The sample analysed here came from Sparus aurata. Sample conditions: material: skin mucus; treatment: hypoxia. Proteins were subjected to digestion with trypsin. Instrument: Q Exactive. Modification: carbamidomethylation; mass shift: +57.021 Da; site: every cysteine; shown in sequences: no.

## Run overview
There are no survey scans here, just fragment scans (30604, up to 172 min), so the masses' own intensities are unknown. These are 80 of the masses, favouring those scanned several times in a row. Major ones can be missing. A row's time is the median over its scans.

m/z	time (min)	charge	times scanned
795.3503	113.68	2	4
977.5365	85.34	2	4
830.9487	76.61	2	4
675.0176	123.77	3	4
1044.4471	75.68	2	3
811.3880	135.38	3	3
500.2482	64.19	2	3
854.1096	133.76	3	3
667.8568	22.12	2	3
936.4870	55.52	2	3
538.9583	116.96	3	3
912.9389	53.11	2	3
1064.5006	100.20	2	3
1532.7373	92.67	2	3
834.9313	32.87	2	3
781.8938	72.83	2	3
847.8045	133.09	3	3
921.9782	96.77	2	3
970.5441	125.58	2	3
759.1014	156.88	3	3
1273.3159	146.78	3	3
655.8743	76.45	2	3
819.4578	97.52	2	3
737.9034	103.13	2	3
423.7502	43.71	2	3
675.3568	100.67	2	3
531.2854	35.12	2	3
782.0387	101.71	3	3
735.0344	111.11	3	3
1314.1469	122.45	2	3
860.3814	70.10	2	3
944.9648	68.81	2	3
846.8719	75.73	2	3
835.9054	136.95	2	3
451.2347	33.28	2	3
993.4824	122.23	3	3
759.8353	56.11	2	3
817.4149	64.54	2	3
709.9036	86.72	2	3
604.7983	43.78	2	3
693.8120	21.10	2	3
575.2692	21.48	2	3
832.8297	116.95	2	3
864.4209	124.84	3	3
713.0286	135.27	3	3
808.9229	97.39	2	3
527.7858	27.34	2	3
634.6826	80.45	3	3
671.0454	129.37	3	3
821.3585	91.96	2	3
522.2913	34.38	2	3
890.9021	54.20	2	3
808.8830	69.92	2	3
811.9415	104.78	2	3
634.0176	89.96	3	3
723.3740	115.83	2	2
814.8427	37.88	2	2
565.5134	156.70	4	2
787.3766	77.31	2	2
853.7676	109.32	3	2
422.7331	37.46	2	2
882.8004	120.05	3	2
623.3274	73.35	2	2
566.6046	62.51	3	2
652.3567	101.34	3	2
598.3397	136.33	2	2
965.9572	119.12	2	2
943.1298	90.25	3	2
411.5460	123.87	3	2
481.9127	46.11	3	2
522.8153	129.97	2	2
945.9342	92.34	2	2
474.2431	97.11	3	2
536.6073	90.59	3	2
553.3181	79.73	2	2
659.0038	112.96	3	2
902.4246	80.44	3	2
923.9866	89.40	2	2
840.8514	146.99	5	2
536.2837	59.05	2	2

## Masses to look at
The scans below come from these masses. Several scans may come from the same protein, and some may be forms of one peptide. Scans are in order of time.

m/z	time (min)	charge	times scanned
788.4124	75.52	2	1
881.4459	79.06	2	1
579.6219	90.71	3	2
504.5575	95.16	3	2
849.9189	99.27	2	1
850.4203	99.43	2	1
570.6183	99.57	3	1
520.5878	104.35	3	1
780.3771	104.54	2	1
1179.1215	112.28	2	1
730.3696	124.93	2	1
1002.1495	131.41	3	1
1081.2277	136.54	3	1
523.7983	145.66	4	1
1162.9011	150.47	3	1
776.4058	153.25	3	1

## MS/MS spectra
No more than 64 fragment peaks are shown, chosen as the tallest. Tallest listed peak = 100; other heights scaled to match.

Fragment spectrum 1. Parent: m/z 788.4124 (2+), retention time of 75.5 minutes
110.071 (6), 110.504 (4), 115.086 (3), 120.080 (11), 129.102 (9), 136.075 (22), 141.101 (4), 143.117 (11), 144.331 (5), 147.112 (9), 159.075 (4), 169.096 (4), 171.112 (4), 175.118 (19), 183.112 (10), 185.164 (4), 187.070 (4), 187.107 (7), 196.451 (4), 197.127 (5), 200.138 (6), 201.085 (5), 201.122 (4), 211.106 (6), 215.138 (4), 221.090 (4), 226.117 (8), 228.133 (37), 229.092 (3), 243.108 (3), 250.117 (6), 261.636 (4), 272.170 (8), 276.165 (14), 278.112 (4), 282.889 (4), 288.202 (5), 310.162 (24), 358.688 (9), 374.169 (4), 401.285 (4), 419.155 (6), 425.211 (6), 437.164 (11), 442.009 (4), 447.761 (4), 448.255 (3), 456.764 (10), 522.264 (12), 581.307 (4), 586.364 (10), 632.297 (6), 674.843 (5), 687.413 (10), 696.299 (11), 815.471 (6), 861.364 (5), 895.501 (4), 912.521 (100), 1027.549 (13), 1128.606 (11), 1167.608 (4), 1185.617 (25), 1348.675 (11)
Matched peaks: 136.08 (immonium Y), 159.08 (internal GT), 175.12 (y1+), 200.14 (a2+), 211.11 (b2-NH3+), 221.09 (internal YG), 226.12 (internal PQ), 228.13 (b2+), 250.12 (internal NY-CO), 278.11 (internal NY), 288.20 (y2+), 374.17 (b3-NH3+), 401.29 (y3+), 437.16 (internal YGTD), 447.76 (y8-H2O++), 448.26 (y8-NH3++), 456.76 (y8++), 586.36 (y5+), 674.84 (y12++), 687.41 (y6+), 815.47 (y7+), 895.50 (y8-NH3+), 912.52 (y8+), 1027.55 (y9+), 1128.61 (y10+), 1167.61 (y11-H2O+), 1185.62 (y11+), 1348.68 (y12+)
Sequences that fit: {"LNYGTDPQTGQLLR": "very high, 99%"}
From: FAD synthase (FLAD1, A0A671W929)

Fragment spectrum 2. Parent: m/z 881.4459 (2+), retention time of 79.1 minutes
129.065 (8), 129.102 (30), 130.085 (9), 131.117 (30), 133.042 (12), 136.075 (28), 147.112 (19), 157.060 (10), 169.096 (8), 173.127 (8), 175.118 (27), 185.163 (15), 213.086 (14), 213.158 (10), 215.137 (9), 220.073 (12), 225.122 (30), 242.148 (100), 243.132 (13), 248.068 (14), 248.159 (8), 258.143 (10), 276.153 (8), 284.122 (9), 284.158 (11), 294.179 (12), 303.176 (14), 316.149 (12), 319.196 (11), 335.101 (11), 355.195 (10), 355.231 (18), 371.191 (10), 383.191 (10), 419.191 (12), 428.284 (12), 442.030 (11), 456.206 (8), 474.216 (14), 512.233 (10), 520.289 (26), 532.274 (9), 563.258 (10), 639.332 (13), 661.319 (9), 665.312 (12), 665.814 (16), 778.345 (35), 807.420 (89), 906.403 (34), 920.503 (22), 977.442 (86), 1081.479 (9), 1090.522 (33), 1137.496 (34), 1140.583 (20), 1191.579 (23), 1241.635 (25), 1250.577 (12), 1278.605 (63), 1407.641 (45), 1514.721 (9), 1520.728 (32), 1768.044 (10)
Matched peaks: 175.12 (y1+), 215.14 (internal TL), 225.12 (b2-NH3+), 242.15 (b2+), 243.13 (internal LE), 303.18 (y2+), 355.23 (b3+), 371.19 (internal QLE), 563.26 (y4+), 778.35 (y6+), 906.40 (y7+), 977.44 (y8+), 1090.52 (y9+), 1191.58 (y10+), 1278.61 (y11+), 1407.64 (y12+), 1520.73 (y13+)
Sequences that fit: {"LQLESTLAQSQMEQR": "very high, 99%"}
From: Optineurin (OPTN, A0A671XLP5)

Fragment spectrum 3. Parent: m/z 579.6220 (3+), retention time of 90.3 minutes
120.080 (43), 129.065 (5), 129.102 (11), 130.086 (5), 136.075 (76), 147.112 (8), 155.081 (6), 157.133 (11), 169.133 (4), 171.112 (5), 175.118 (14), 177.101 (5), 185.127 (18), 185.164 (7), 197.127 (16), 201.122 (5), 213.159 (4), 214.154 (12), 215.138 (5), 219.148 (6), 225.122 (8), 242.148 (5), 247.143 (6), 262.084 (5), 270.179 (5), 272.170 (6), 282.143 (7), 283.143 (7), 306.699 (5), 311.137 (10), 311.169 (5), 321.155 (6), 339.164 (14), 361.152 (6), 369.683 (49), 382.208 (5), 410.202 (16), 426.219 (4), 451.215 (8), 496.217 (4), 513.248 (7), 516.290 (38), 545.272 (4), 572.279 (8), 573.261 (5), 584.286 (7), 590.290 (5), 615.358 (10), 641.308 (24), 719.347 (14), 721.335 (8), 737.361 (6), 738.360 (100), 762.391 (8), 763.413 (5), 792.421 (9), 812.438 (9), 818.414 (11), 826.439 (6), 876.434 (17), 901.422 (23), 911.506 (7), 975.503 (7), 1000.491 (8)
Matched peaks: 120.08 (immonium F), 129.07 (internal GA), 136.08 (immonium Y), 155.08 (internal PG), 171.11 (internal LG), 175.12 (y1+), 214.15 (a2+), 219.15 (internal FV-CO), 225.12 (b2-NH3+), 242.15 (b2+), 247.14 (internal FV), 282.14 (b3-NH3+), 283.14 (internal YF-CO), 311.14 (internal YF), 321.16 (y6++), 339.16 (b4-NH3+), 369.68 (y7++), 410.20 (b5-NH3+), 426.22 (y3+), 451.22 (y8++), 513.25 (y4+), 572.28 (b6-H2O+), 573.26 (b6-NH3+), 584.29 (y5+), 590.29 (b6+), 641.31 (y6+), 719.35 (b7-H2O+), 721.34 (y7-NH3+), 737.36 (b7+), 738.36 (y7+), 818.41 (b8-H2O+), 901.42 (y8+), 1000.49 (y9+)
Sequences that fit: {"QLGGAYFVYPGASHNR": "very high, 99%"}
From: HD domain-containing protein (LOC115585100, A0A671W541)

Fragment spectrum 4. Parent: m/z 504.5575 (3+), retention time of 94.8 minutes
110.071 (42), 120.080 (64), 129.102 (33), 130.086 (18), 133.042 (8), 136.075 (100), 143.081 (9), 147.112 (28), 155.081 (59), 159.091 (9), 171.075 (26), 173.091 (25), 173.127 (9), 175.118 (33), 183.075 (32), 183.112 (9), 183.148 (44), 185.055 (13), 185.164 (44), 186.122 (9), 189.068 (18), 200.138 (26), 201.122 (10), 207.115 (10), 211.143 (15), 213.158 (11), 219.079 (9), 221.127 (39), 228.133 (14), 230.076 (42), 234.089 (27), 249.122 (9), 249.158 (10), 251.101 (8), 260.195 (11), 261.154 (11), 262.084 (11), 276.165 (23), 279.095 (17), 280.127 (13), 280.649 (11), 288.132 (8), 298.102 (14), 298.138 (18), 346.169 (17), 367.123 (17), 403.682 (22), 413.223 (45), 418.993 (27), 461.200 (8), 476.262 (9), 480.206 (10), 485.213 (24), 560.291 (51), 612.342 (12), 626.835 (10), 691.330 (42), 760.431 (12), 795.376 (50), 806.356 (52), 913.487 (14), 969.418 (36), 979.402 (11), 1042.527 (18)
Matched peaks: 110.07 (immonium H), 120.08 (immonium F), 136.08 (immonium Y), 173.09 (a2+), 175.12 (y1+), 183.08 (b2-H2O+), 200.14 (internal NI-CO), 207.12 (y3++), 228.13 (internal NI), 230.08 (internal DN), 251.10 (internal YN[Deamidated]-CO), 276.17 (y2+), 279.10 (internal YN[Deamidated]), 280.65 (y4++), 298.10 (b3-H2O+), 346.17 (y5++), 403.68 (y6++), 413.22 (y3+), 485.21 (y7++), 560.29 (y4+), 691.33 (y5+), 806.36 (y6+), 969.42 (y7+)
Sequences that fit: {"EADNIYN[Deamidated]MFHTR": "very high, 99%"}
From: a variant or close relative of HD domain-containing protein (LOC115585100, A0A671W541)

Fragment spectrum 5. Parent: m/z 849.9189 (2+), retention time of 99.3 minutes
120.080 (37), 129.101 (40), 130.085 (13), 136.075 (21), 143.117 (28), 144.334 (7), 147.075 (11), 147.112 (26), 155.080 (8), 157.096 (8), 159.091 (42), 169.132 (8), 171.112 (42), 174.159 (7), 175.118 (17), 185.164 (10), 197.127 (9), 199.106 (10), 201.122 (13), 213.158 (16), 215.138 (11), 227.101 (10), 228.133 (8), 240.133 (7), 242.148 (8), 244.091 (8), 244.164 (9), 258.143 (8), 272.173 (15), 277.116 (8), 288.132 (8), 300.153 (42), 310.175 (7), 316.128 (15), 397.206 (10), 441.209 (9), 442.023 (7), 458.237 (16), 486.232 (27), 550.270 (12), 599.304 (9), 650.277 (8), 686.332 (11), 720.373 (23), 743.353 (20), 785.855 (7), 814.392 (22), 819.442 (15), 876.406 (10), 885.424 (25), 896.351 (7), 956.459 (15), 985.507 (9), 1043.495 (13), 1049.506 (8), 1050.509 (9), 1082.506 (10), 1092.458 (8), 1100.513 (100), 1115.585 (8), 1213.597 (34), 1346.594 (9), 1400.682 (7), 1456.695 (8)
Matched peaks: 129.10 (y1-H2O+), 130.09 (y1-NH3+), 136.08 (immonium Y), 143.12 (a2+), 147.11 (y1+), 159.09 (immonium W), 171.11 (b2+), 240.13 (internal IGS-H2O), 258.14 (internal IGS), 288.13 (internal EW-CO), 300.15 (b3+), 310.18 (y2+), 316.13 (internal EW), 397.21 (y3+), 458.24 (a4+), 486.23 (b4+), 599.30 (y5+), 686.33 (y6+), 743.35 (y7+), 814.39 (y8+), 885.42 (y9+), 956.46 (y10+), 1043.50 (y11+), 1100.51 (y12+), 1213.60 (y13+)
Sequences that fit: {"GLEWIGSAAAGSTTSYK": "very high, 99%"}
From: Ig-like domain-containing protein (A0A671WUA0)

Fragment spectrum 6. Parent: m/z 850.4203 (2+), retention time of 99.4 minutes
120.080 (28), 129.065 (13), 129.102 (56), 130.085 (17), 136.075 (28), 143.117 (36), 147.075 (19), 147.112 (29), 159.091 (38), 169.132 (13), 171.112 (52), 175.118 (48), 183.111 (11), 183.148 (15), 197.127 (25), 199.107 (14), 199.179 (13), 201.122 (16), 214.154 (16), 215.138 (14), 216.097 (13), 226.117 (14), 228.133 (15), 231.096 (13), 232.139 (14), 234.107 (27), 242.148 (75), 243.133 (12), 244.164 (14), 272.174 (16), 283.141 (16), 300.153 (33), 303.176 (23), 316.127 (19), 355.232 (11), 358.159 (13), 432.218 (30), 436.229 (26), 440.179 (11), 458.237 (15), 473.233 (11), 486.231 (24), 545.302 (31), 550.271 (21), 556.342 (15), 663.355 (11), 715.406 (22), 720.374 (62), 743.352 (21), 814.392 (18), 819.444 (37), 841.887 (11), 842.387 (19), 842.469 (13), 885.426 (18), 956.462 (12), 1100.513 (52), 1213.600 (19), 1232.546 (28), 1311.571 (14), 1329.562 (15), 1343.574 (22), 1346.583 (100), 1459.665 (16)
Matched peaks: 129.10 (y1-H2O+), 130.09 (y1-NH3+), 136.08 (immonium Y), 143.12 (a2+), 147.11 (y1+), 159.09 (immonium W), 171.11 (b2+), 216.10 (internal GSA), 300.15 (b3+), 458.24 (a4+), 486.23 (b4+), 743.35 (y7+), 814.39 (y8+), 885.43 (y9+), 956.46 (y10+), 1100.51 (y12+), 1213.60 (y13+)
Sequences that fit: {"GLEWIGSAAAGSTTSYK at M+1": "very high, 99%"}
From: Ig-like domain-containing protein (A0A671WUA0)

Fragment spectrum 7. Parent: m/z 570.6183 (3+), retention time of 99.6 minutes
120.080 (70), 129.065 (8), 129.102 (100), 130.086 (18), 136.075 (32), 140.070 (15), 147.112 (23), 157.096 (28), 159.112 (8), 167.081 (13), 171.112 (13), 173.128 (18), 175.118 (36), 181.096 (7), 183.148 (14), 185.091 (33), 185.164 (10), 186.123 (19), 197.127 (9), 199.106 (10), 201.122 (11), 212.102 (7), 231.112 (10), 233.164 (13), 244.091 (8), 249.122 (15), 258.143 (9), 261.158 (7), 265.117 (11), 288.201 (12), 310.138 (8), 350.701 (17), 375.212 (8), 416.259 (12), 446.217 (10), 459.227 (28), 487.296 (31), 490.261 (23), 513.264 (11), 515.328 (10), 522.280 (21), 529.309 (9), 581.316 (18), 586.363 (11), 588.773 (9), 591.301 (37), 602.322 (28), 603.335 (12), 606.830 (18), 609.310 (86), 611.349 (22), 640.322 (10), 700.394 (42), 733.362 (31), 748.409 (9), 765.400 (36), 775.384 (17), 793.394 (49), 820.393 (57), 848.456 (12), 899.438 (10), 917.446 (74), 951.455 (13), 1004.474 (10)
Matched peaks: 120.08 (immonium F), 157.10 (internal SP-CO), 167.08 (internal SP-H2O), 175.12 (y1+), 185.09 (internal SP), 244.09 (internal DQ), 288.20 (y2+), 375.21 (b3+), 459.23 (y8++), 487.30 (y4+), 522.28 (b4+), 581.32 (a5+), 591.30 (b5-H2O+), 602.32 (y5+), 609.31 (b5+), 733.36 (y6+), 765.40 (a7+), 775.38 (b7-H2O+), 793.39 (b7+), 820.39 (y7+), 899.44 (y8-H2O+), 917.45 (y8+), 1004.47 (y9+)
Sequences that fit: {"RFAFSPSPSMDQALR": "very high, 99%"}
From: Ubiquitin conjugating enzyme E2 N (ube2nb, A0A671UJB4)

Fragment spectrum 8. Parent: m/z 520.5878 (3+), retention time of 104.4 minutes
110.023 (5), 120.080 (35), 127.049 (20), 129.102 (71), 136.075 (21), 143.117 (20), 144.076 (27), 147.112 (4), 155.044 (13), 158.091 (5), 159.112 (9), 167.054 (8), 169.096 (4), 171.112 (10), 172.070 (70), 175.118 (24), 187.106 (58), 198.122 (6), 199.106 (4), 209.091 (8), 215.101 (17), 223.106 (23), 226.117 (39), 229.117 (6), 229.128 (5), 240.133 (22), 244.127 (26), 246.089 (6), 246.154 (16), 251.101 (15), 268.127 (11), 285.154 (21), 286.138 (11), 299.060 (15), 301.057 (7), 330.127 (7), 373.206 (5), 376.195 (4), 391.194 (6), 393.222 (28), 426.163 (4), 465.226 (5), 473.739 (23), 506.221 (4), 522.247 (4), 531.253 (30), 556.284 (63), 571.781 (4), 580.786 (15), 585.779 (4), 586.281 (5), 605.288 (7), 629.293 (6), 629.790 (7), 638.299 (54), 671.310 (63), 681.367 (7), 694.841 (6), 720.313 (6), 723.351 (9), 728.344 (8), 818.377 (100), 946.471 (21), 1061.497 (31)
Matched peaks: 120.08 (immonium F), 136.08 (immonium Y), 143.12 (internal GI-CO), 144.08 (a2+), 155.04 (b2-NH3+), 158.09 (y1-NH3+), 171.11 (internal GI), 172.07 (b2+), 175.12 (y1+), 187.11 (internal DV-CO), 215.10 (internal DV), 229.12 (internal ID), 229.13 (y2-NH3+), 244.13 (internal DK), 246.15 (y2+), 268.13 (b3-NH3+), 285.15 (b3+), 286.14 (internal GID), 330.13 (internal DVD), 376.20 (y3-NH3+), 391.19 (internal DKF), 393.22 (y3+), 426.16 (internal FDY), 465.23 (y7-NH3++), 473.74 (y7++), 506.22 (internal DKFD), 522.25 (y8-H2O++), 531.25 (y8++), 556.28 (y4+), 571.78 (y9-H2O++), 580.79 (y9++), 629.29 (y10-H2O++), 629.79 (y10-NH3++), 638.30 (y10++), 671.31 (y5+), 694.84 (y11++), 723.35 (y12++), 818.38 (y6+), 946.47 (y7+), 1061.50 (y8+)
Sequences that fit: {"NGIDVDKFDYFAR": "very high, 99%"}
From: HD domain-containing protein (LOC115585100, A0A671W541)

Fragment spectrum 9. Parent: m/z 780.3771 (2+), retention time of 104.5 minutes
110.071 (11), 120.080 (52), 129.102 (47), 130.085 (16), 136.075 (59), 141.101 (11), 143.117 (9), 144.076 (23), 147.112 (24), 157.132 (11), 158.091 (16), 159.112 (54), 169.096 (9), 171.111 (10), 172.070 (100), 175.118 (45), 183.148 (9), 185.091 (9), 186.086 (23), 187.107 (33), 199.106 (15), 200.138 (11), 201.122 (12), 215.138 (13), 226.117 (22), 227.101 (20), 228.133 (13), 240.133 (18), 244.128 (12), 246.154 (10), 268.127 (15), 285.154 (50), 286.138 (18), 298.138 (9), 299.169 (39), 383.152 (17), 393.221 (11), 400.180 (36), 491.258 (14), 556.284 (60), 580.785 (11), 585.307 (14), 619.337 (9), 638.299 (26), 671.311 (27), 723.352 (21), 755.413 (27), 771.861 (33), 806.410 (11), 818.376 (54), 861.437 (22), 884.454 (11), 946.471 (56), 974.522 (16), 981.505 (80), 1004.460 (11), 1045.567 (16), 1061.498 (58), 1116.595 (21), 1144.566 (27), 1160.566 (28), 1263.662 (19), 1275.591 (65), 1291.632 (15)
Same neutral mass as scan 8, at another charge and at about the same time. The peaks in common include scan 8's y4+, y5+, y6+, y7+, y8+, y9++, y10++ and y12++.
Matched peaks: 120.08 (immonium F), 136.08 (immonium Y), 143.12 (internal GI-CO), 144.08 (a2+), 158.09 (y1-NH3+), 171.11 (internal GI), 172.07 (b2+), 175.12 (y1+), 244.13 (internal DK), 246.15 (y2+), 268.13 (b3-NH3+), 285.15 (b3+), 286.14 (internal GID), 383.15 (b4-NH3+), 393.22 (y3+), 400.18 (b4+), 556.28 (y4+), 580.79 (y9++), 638.30 (y10++), 671.31 (y5+), 723.35 (y12++), 771.86 (p-NH3++), 818.38 (y6+), 946.47 (y7+), 1004.46 (b9+), 1061.50 (y8+), 1160.57 (y9+), 1275.59 (y10+)
Sequences that fit: {"NGIDVDKFDYFAR": "very high, 99%"}
From: HD domain-containing protein (LOC115585100, A0A671W541)

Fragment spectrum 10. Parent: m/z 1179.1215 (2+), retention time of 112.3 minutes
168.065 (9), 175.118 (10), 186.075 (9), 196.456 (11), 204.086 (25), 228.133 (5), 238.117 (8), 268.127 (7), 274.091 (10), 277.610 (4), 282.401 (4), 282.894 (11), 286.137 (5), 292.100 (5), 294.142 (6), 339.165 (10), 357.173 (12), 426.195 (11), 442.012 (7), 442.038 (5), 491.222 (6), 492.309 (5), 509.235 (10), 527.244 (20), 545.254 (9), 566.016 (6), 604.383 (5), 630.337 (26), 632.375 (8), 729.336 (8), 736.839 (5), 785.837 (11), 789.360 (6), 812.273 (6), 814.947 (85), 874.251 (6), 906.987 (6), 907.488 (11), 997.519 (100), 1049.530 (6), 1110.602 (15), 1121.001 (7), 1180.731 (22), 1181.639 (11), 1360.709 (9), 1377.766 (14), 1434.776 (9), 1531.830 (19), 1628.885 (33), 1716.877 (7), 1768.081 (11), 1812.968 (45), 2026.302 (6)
Matched peaks: 175.12 (y1+), 228.13 (internal LN), 268.13 (b3-H2O+), 286.14 (b3+), 339.17 (b4-H2O+), 357.17 (b4+), 426.20 (b5-H2O+), 527.24 (b6-H2O+), 545.25 (b6+), 630.34 (y5+), 729.34 (b8+), 814.95 (y17++), 906.99 (y19++), 907.49 (y19++ M+1), 997.52 (y10+), 1110.60 (y11+), 1181.64 (y12+), 1360.71 (b15+), 1377.77 (y14+), 1434.78 (y15+), 1531.83 (y16+), 1628.89 (y17+), 1812.97 (y19+)
Sequences that fit: {"TPSASTPSPPGPVAIPGGGVPLNMR": "very high, 99%"}
From: Zyxin (zyx, A0A671WFN3)

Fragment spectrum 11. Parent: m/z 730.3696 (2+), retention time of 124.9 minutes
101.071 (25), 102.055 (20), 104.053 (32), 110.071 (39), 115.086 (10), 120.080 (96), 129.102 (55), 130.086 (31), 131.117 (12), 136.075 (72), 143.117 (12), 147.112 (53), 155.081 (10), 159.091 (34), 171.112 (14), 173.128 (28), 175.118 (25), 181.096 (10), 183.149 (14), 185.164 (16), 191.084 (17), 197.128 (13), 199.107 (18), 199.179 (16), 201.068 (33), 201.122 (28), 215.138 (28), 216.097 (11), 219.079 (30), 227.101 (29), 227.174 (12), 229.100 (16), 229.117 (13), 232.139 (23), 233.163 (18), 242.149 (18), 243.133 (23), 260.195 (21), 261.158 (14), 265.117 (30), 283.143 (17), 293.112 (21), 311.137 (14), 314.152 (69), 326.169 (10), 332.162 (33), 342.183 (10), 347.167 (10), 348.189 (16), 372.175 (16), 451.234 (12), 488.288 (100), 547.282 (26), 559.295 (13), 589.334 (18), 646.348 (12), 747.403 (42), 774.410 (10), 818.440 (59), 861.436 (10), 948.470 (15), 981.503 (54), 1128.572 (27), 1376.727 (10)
Matched peaks: 104.05 (immonium M), 120.08 (immonium F), 129.10 (y1-H2O+), 130.09 (y1-NH3+), 136.08 (immonium Y), 147.11 (y1+), 171.11 (internal TP-CO), 173.13 (internal SL-CO), 181.10 (internal TP-H2O), 191.08 (a2+), 199.11 (internal TP), 201.07 (b2-H2O+), 201.12 (internal SL), 219.08 (b2+), 229.10 (internal PM), 233.16 (internal LF-CO), 260.20 (y2+), 261.16 (internal LF), 283.14 (internal FY-CO), 311.14 (internal FY), 314.15 (b3-H2O+), 332.16 (b3+), 342.18 (internal PML), 348.19 (internal SLF), 488.29 (y4+), 589.33 (y5+), 747.40 (y7+), 818.44 (y8+), 981.50 (y9+), 1128.57 (y10+)
Sequences that fit: {"MSLFYASATPMLK": "very high, 99%"}
From: Family with sequence similarity 49 member Ba (LOC115572486, A0A671USI8)
Probably co-isolated: EYIPTVFDNYSSQVTVDGR/3 at m/z 730.68, with 175.12 (y1+), 232.14 (y2+), 293.11 (b2+), 347.17 (y3+), 547.28 (y5+), 646.35 (y6+), 774.41 (y7+), 861.44 (y8+), 948.47 (y9+)

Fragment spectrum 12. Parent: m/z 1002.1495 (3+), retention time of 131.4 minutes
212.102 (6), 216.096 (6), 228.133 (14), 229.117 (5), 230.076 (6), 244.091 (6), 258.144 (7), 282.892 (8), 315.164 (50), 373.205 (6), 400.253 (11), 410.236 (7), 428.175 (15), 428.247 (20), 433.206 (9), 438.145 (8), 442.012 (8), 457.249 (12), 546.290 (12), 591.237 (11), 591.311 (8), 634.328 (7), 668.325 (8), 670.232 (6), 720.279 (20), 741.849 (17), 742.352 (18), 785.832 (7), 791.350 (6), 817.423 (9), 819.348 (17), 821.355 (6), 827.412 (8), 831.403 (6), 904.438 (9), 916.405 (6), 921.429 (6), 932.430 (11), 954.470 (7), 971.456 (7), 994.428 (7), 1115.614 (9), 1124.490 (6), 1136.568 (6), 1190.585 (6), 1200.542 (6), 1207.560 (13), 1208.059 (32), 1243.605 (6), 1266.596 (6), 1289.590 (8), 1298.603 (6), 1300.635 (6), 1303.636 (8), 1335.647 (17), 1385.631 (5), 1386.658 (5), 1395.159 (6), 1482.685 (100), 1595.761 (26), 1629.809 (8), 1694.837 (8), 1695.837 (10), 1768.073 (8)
Matched peaks: 315.16 (b3+), 400.25 (a4+), 410.24 (b4-H2O+), 428.18 (internal PSNE), 428.25 (b4+), 591.24 (internal PSNEY), 591.31 (b5+), 720.28 (internal PSNEYE), 741.85 (y13++), 742.35 (y13++ M+1), 817.42 (y6+), 954.47 (y7+), 1207.56 (y21++), 1208.06 (y21++ M+1), 1298.60 (y11+), 1385.63 (y12+), 1482.69 (y13+), 1595.76 (y14+), 1694.84 (y15+), 1695.84 (y15+ M+1)
Sequences that fit: {"SLNLYPSNEYEVLPSGSEAHWEVVER": "high, 90%"}
From: TBC1 domain family member 13 (TBC1D13, A0A671YGB6)

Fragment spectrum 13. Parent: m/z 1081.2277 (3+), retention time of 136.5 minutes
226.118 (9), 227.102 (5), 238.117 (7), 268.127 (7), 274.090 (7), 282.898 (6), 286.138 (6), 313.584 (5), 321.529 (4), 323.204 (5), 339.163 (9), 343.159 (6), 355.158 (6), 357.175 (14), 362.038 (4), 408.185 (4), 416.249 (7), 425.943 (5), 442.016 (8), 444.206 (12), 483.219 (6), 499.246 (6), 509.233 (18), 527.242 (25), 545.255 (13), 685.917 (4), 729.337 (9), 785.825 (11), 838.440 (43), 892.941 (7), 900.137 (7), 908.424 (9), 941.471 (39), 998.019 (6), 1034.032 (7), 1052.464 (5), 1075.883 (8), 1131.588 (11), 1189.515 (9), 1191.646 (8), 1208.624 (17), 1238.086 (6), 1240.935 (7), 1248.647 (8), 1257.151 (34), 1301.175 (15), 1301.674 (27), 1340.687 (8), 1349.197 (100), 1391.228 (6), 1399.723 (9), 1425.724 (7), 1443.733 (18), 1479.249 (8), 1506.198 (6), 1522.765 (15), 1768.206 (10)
Relative to scan 10, this peptide measures about 884.43 Da heavier. The peaks in common include scan 10's b3+, b4+, b6+ and b8+. Shifted by that mass, divided by the ion's charge: that scan's y17++ to 1257.15 (y24++ here), y19++ to 1349.20 (y26++ here).
Matched peaks: 268.13 (b3-H2O+), 286.14 (b3+), 339.16 (b4-H2O+), 343.16 (internal PSAS), 357.18 (b4+), 444.21 (b5+), 527.24 (b6-H2O+), 545.26 (b6+), 729.34 (b8+), 892.94 (y16++), 941.47 (y17++), 998.02 (y18++), 1131.59 (y21++), 1208.62 (y23++), 1248.65 (y24-NH3++), 1257.15 (y24++), 1340.69 (y26-NH3++), 1349.20 (y26++), 1399.72 (y27++)
Sequences that fit: {"TPSASTPSPPGPVAIPGGGVPLNMREVEELER": "high, 90%"}
From: Zyxin (zyx, A0A671WFN3)

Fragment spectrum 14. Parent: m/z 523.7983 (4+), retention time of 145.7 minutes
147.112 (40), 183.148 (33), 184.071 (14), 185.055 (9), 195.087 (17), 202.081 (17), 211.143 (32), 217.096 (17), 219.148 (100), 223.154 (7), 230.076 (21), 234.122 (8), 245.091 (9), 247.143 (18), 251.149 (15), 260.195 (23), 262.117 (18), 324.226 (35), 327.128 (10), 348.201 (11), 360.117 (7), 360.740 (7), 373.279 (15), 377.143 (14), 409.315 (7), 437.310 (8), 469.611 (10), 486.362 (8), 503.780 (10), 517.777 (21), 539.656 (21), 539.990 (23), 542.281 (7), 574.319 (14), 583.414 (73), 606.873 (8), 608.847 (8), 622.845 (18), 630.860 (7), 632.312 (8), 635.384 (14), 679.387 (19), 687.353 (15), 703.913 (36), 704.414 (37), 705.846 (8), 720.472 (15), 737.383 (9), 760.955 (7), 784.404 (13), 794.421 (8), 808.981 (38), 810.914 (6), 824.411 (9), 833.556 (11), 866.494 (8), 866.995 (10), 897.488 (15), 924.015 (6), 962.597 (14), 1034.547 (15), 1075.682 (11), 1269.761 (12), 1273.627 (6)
Matched peaks: 147.11 (y1+), 183.15 (internal PI-CO), 195.09 (internal HG), 202.08 (internal ND-CO), 211.14 (internal PI), 219.15 (a2+), 223.15 (internal IH-CO), 230.08 (internal ND), 234.12 (internal FN-CO), 247.14 (b2+), 251.15 (internal IH), 260.20 (y2+), 262.12 (internal FN), 324.23 (internal PLL), 327.13 (internal NDP), 348.20 (internal PIH), 360.74 (y6++), 373.28 (y3+), 377.14 (internal FND), 437.31 (internal PLLI), 469.61 (y12+++), 486.36 (y4+), 539.66 (y14+++), 539.99 (y14+++ M+1), 542.28 (internal PIHGH), 583.41 (y5+), 606.87 (y10++), 635.38 (y11++), 703.91 (y12++), 704.41 (y12++ M+1), 720.47 (y6+), 808.98 (y14++), 833.56 (y7+), 866.49 (y15++), 867.00 (y15++ M+1), 962.60 (y8+), 1075.68 (y9+), 1269.76 (y11+)
Sequences that fit: {"VFNDPIHGHLELHPLLIK": "very high, 99%"}
From: HD domain-containing protein (LOC115585100, A0A671W541)

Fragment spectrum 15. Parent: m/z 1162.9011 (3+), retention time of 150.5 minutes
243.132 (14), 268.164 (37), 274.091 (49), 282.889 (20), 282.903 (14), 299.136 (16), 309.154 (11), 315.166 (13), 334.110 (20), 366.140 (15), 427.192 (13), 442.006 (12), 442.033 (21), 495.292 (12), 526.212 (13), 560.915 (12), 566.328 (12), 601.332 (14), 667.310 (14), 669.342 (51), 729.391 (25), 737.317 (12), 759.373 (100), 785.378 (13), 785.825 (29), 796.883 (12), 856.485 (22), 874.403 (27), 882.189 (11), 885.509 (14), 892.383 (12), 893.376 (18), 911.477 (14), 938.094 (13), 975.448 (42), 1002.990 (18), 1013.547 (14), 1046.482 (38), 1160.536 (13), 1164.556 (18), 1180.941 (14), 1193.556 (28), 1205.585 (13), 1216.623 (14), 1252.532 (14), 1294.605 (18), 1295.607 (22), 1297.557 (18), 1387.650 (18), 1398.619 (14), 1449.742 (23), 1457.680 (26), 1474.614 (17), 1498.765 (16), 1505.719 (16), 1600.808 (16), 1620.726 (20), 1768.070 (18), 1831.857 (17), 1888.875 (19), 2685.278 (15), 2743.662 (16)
Matched peaks: 268.16 (internal PGI), 299.14 (internal PNS), 427.19 (internal PNSQ), 495.29 (b5+), 566.33 (b6+), 601.33 (internal PGIAYV), 729.39 (b7+), 759.37 (y6+), 874.40 (y7+), 975.45 (y8+), 1013.55 (b10+), 1046.48 (y9+), 1193.56 (y10+), 1294.61 (y11+), 1295.61 (y11+ M+1), 1387.65 (b13+), 1457.68 (y12+), 1620.73 (y13+)
Sequences that fit: {"LNPGIAYVQGMNEIVGPIYYTFATDPNSQWK": "high, 90%"}
From: TBC1 domain family member 13 (TBC1D13, A0A671YGB6)

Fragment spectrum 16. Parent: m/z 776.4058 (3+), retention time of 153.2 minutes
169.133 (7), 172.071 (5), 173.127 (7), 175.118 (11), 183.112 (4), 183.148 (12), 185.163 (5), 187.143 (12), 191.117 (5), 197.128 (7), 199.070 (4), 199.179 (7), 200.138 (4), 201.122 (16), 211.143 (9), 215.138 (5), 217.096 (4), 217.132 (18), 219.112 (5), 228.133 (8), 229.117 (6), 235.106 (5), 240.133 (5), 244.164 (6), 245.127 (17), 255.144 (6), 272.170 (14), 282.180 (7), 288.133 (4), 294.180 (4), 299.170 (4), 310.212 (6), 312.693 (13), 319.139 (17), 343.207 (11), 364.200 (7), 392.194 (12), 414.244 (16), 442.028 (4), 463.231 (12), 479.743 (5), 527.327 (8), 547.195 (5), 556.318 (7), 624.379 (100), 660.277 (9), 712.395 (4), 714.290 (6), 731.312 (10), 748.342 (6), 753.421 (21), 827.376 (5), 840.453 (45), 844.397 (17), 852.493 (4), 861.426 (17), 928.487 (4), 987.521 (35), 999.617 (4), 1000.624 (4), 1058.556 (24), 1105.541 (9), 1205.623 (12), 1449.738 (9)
Matched peaks: none made
Sequences that fit: none found

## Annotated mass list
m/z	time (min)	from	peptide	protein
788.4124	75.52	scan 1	LNYGTDPQTGQLLR	FLAD1
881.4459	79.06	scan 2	LQLESTLAQSQMEQR	OPTN
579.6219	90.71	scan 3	QLGGAYFVYPGASHNR	HD domain-containing protein (A0A671W541)
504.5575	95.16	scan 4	EADNIYN[Deamidated]MFHTR	a variant or close relative of HD domain-containing protein (A0A671W541)
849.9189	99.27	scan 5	GLEWIGSAAAGSTTSYK	Ig-like domain-containing protein (A0A671WUA0)
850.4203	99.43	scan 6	GLEWIGSAAAGSTTSYK at M+1	Ig-like domain-containing protein (A0A671WUA0)
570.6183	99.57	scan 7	RFAFSPSPSMDQALR	ube2nb
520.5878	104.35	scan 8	NGIDVDKFDYFAR	HD domain-containing protein (A0A671W541)
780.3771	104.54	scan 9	NGIDVDKFDYFAR	HD domain-containing protein (A0A671W541)
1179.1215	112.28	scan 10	TPSASTPSPPGPVAIPGGGVPLNMR	zyx
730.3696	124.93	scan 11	MSLFYASATPMLK	Family with sequence similarity 49 member Ba (A0A671USI8)
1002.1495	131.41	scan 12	SLNLYPSNEYEVLPSGSEAHWEVVER	TBC1D13
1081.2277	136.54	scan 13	TPSASTPSPPGPVAIPGGGVPLNMREVEELER	zyx
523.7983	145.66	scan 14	VFNDPIHGHLELHPLLIK	HD domain-containing protein (A0A671W541)
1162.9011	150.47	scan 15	LNPGIAYVQGMNEIVGPIYYTFATDPNSQWK	TBC1D13
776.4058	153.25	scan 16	unlabelled	-

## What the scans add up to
- Scans 3, 4, 8, 9 and 14: 4 peptides of HD domain-containing protein (LOC115585100, A0A671W541) or of its close relatives.
- Scans 10 and 13: 2 peptides of Zyxin (zyx, A0A671WFN3). These scans cover residues 380-411 of its 626 residues.
- Scans 12 and 15: 2 peptides of TBC1 domain family member 13 (TBC1D13, A0A671YGB6). These scans cover residues 189-214 and 222-252 of its 401 residues.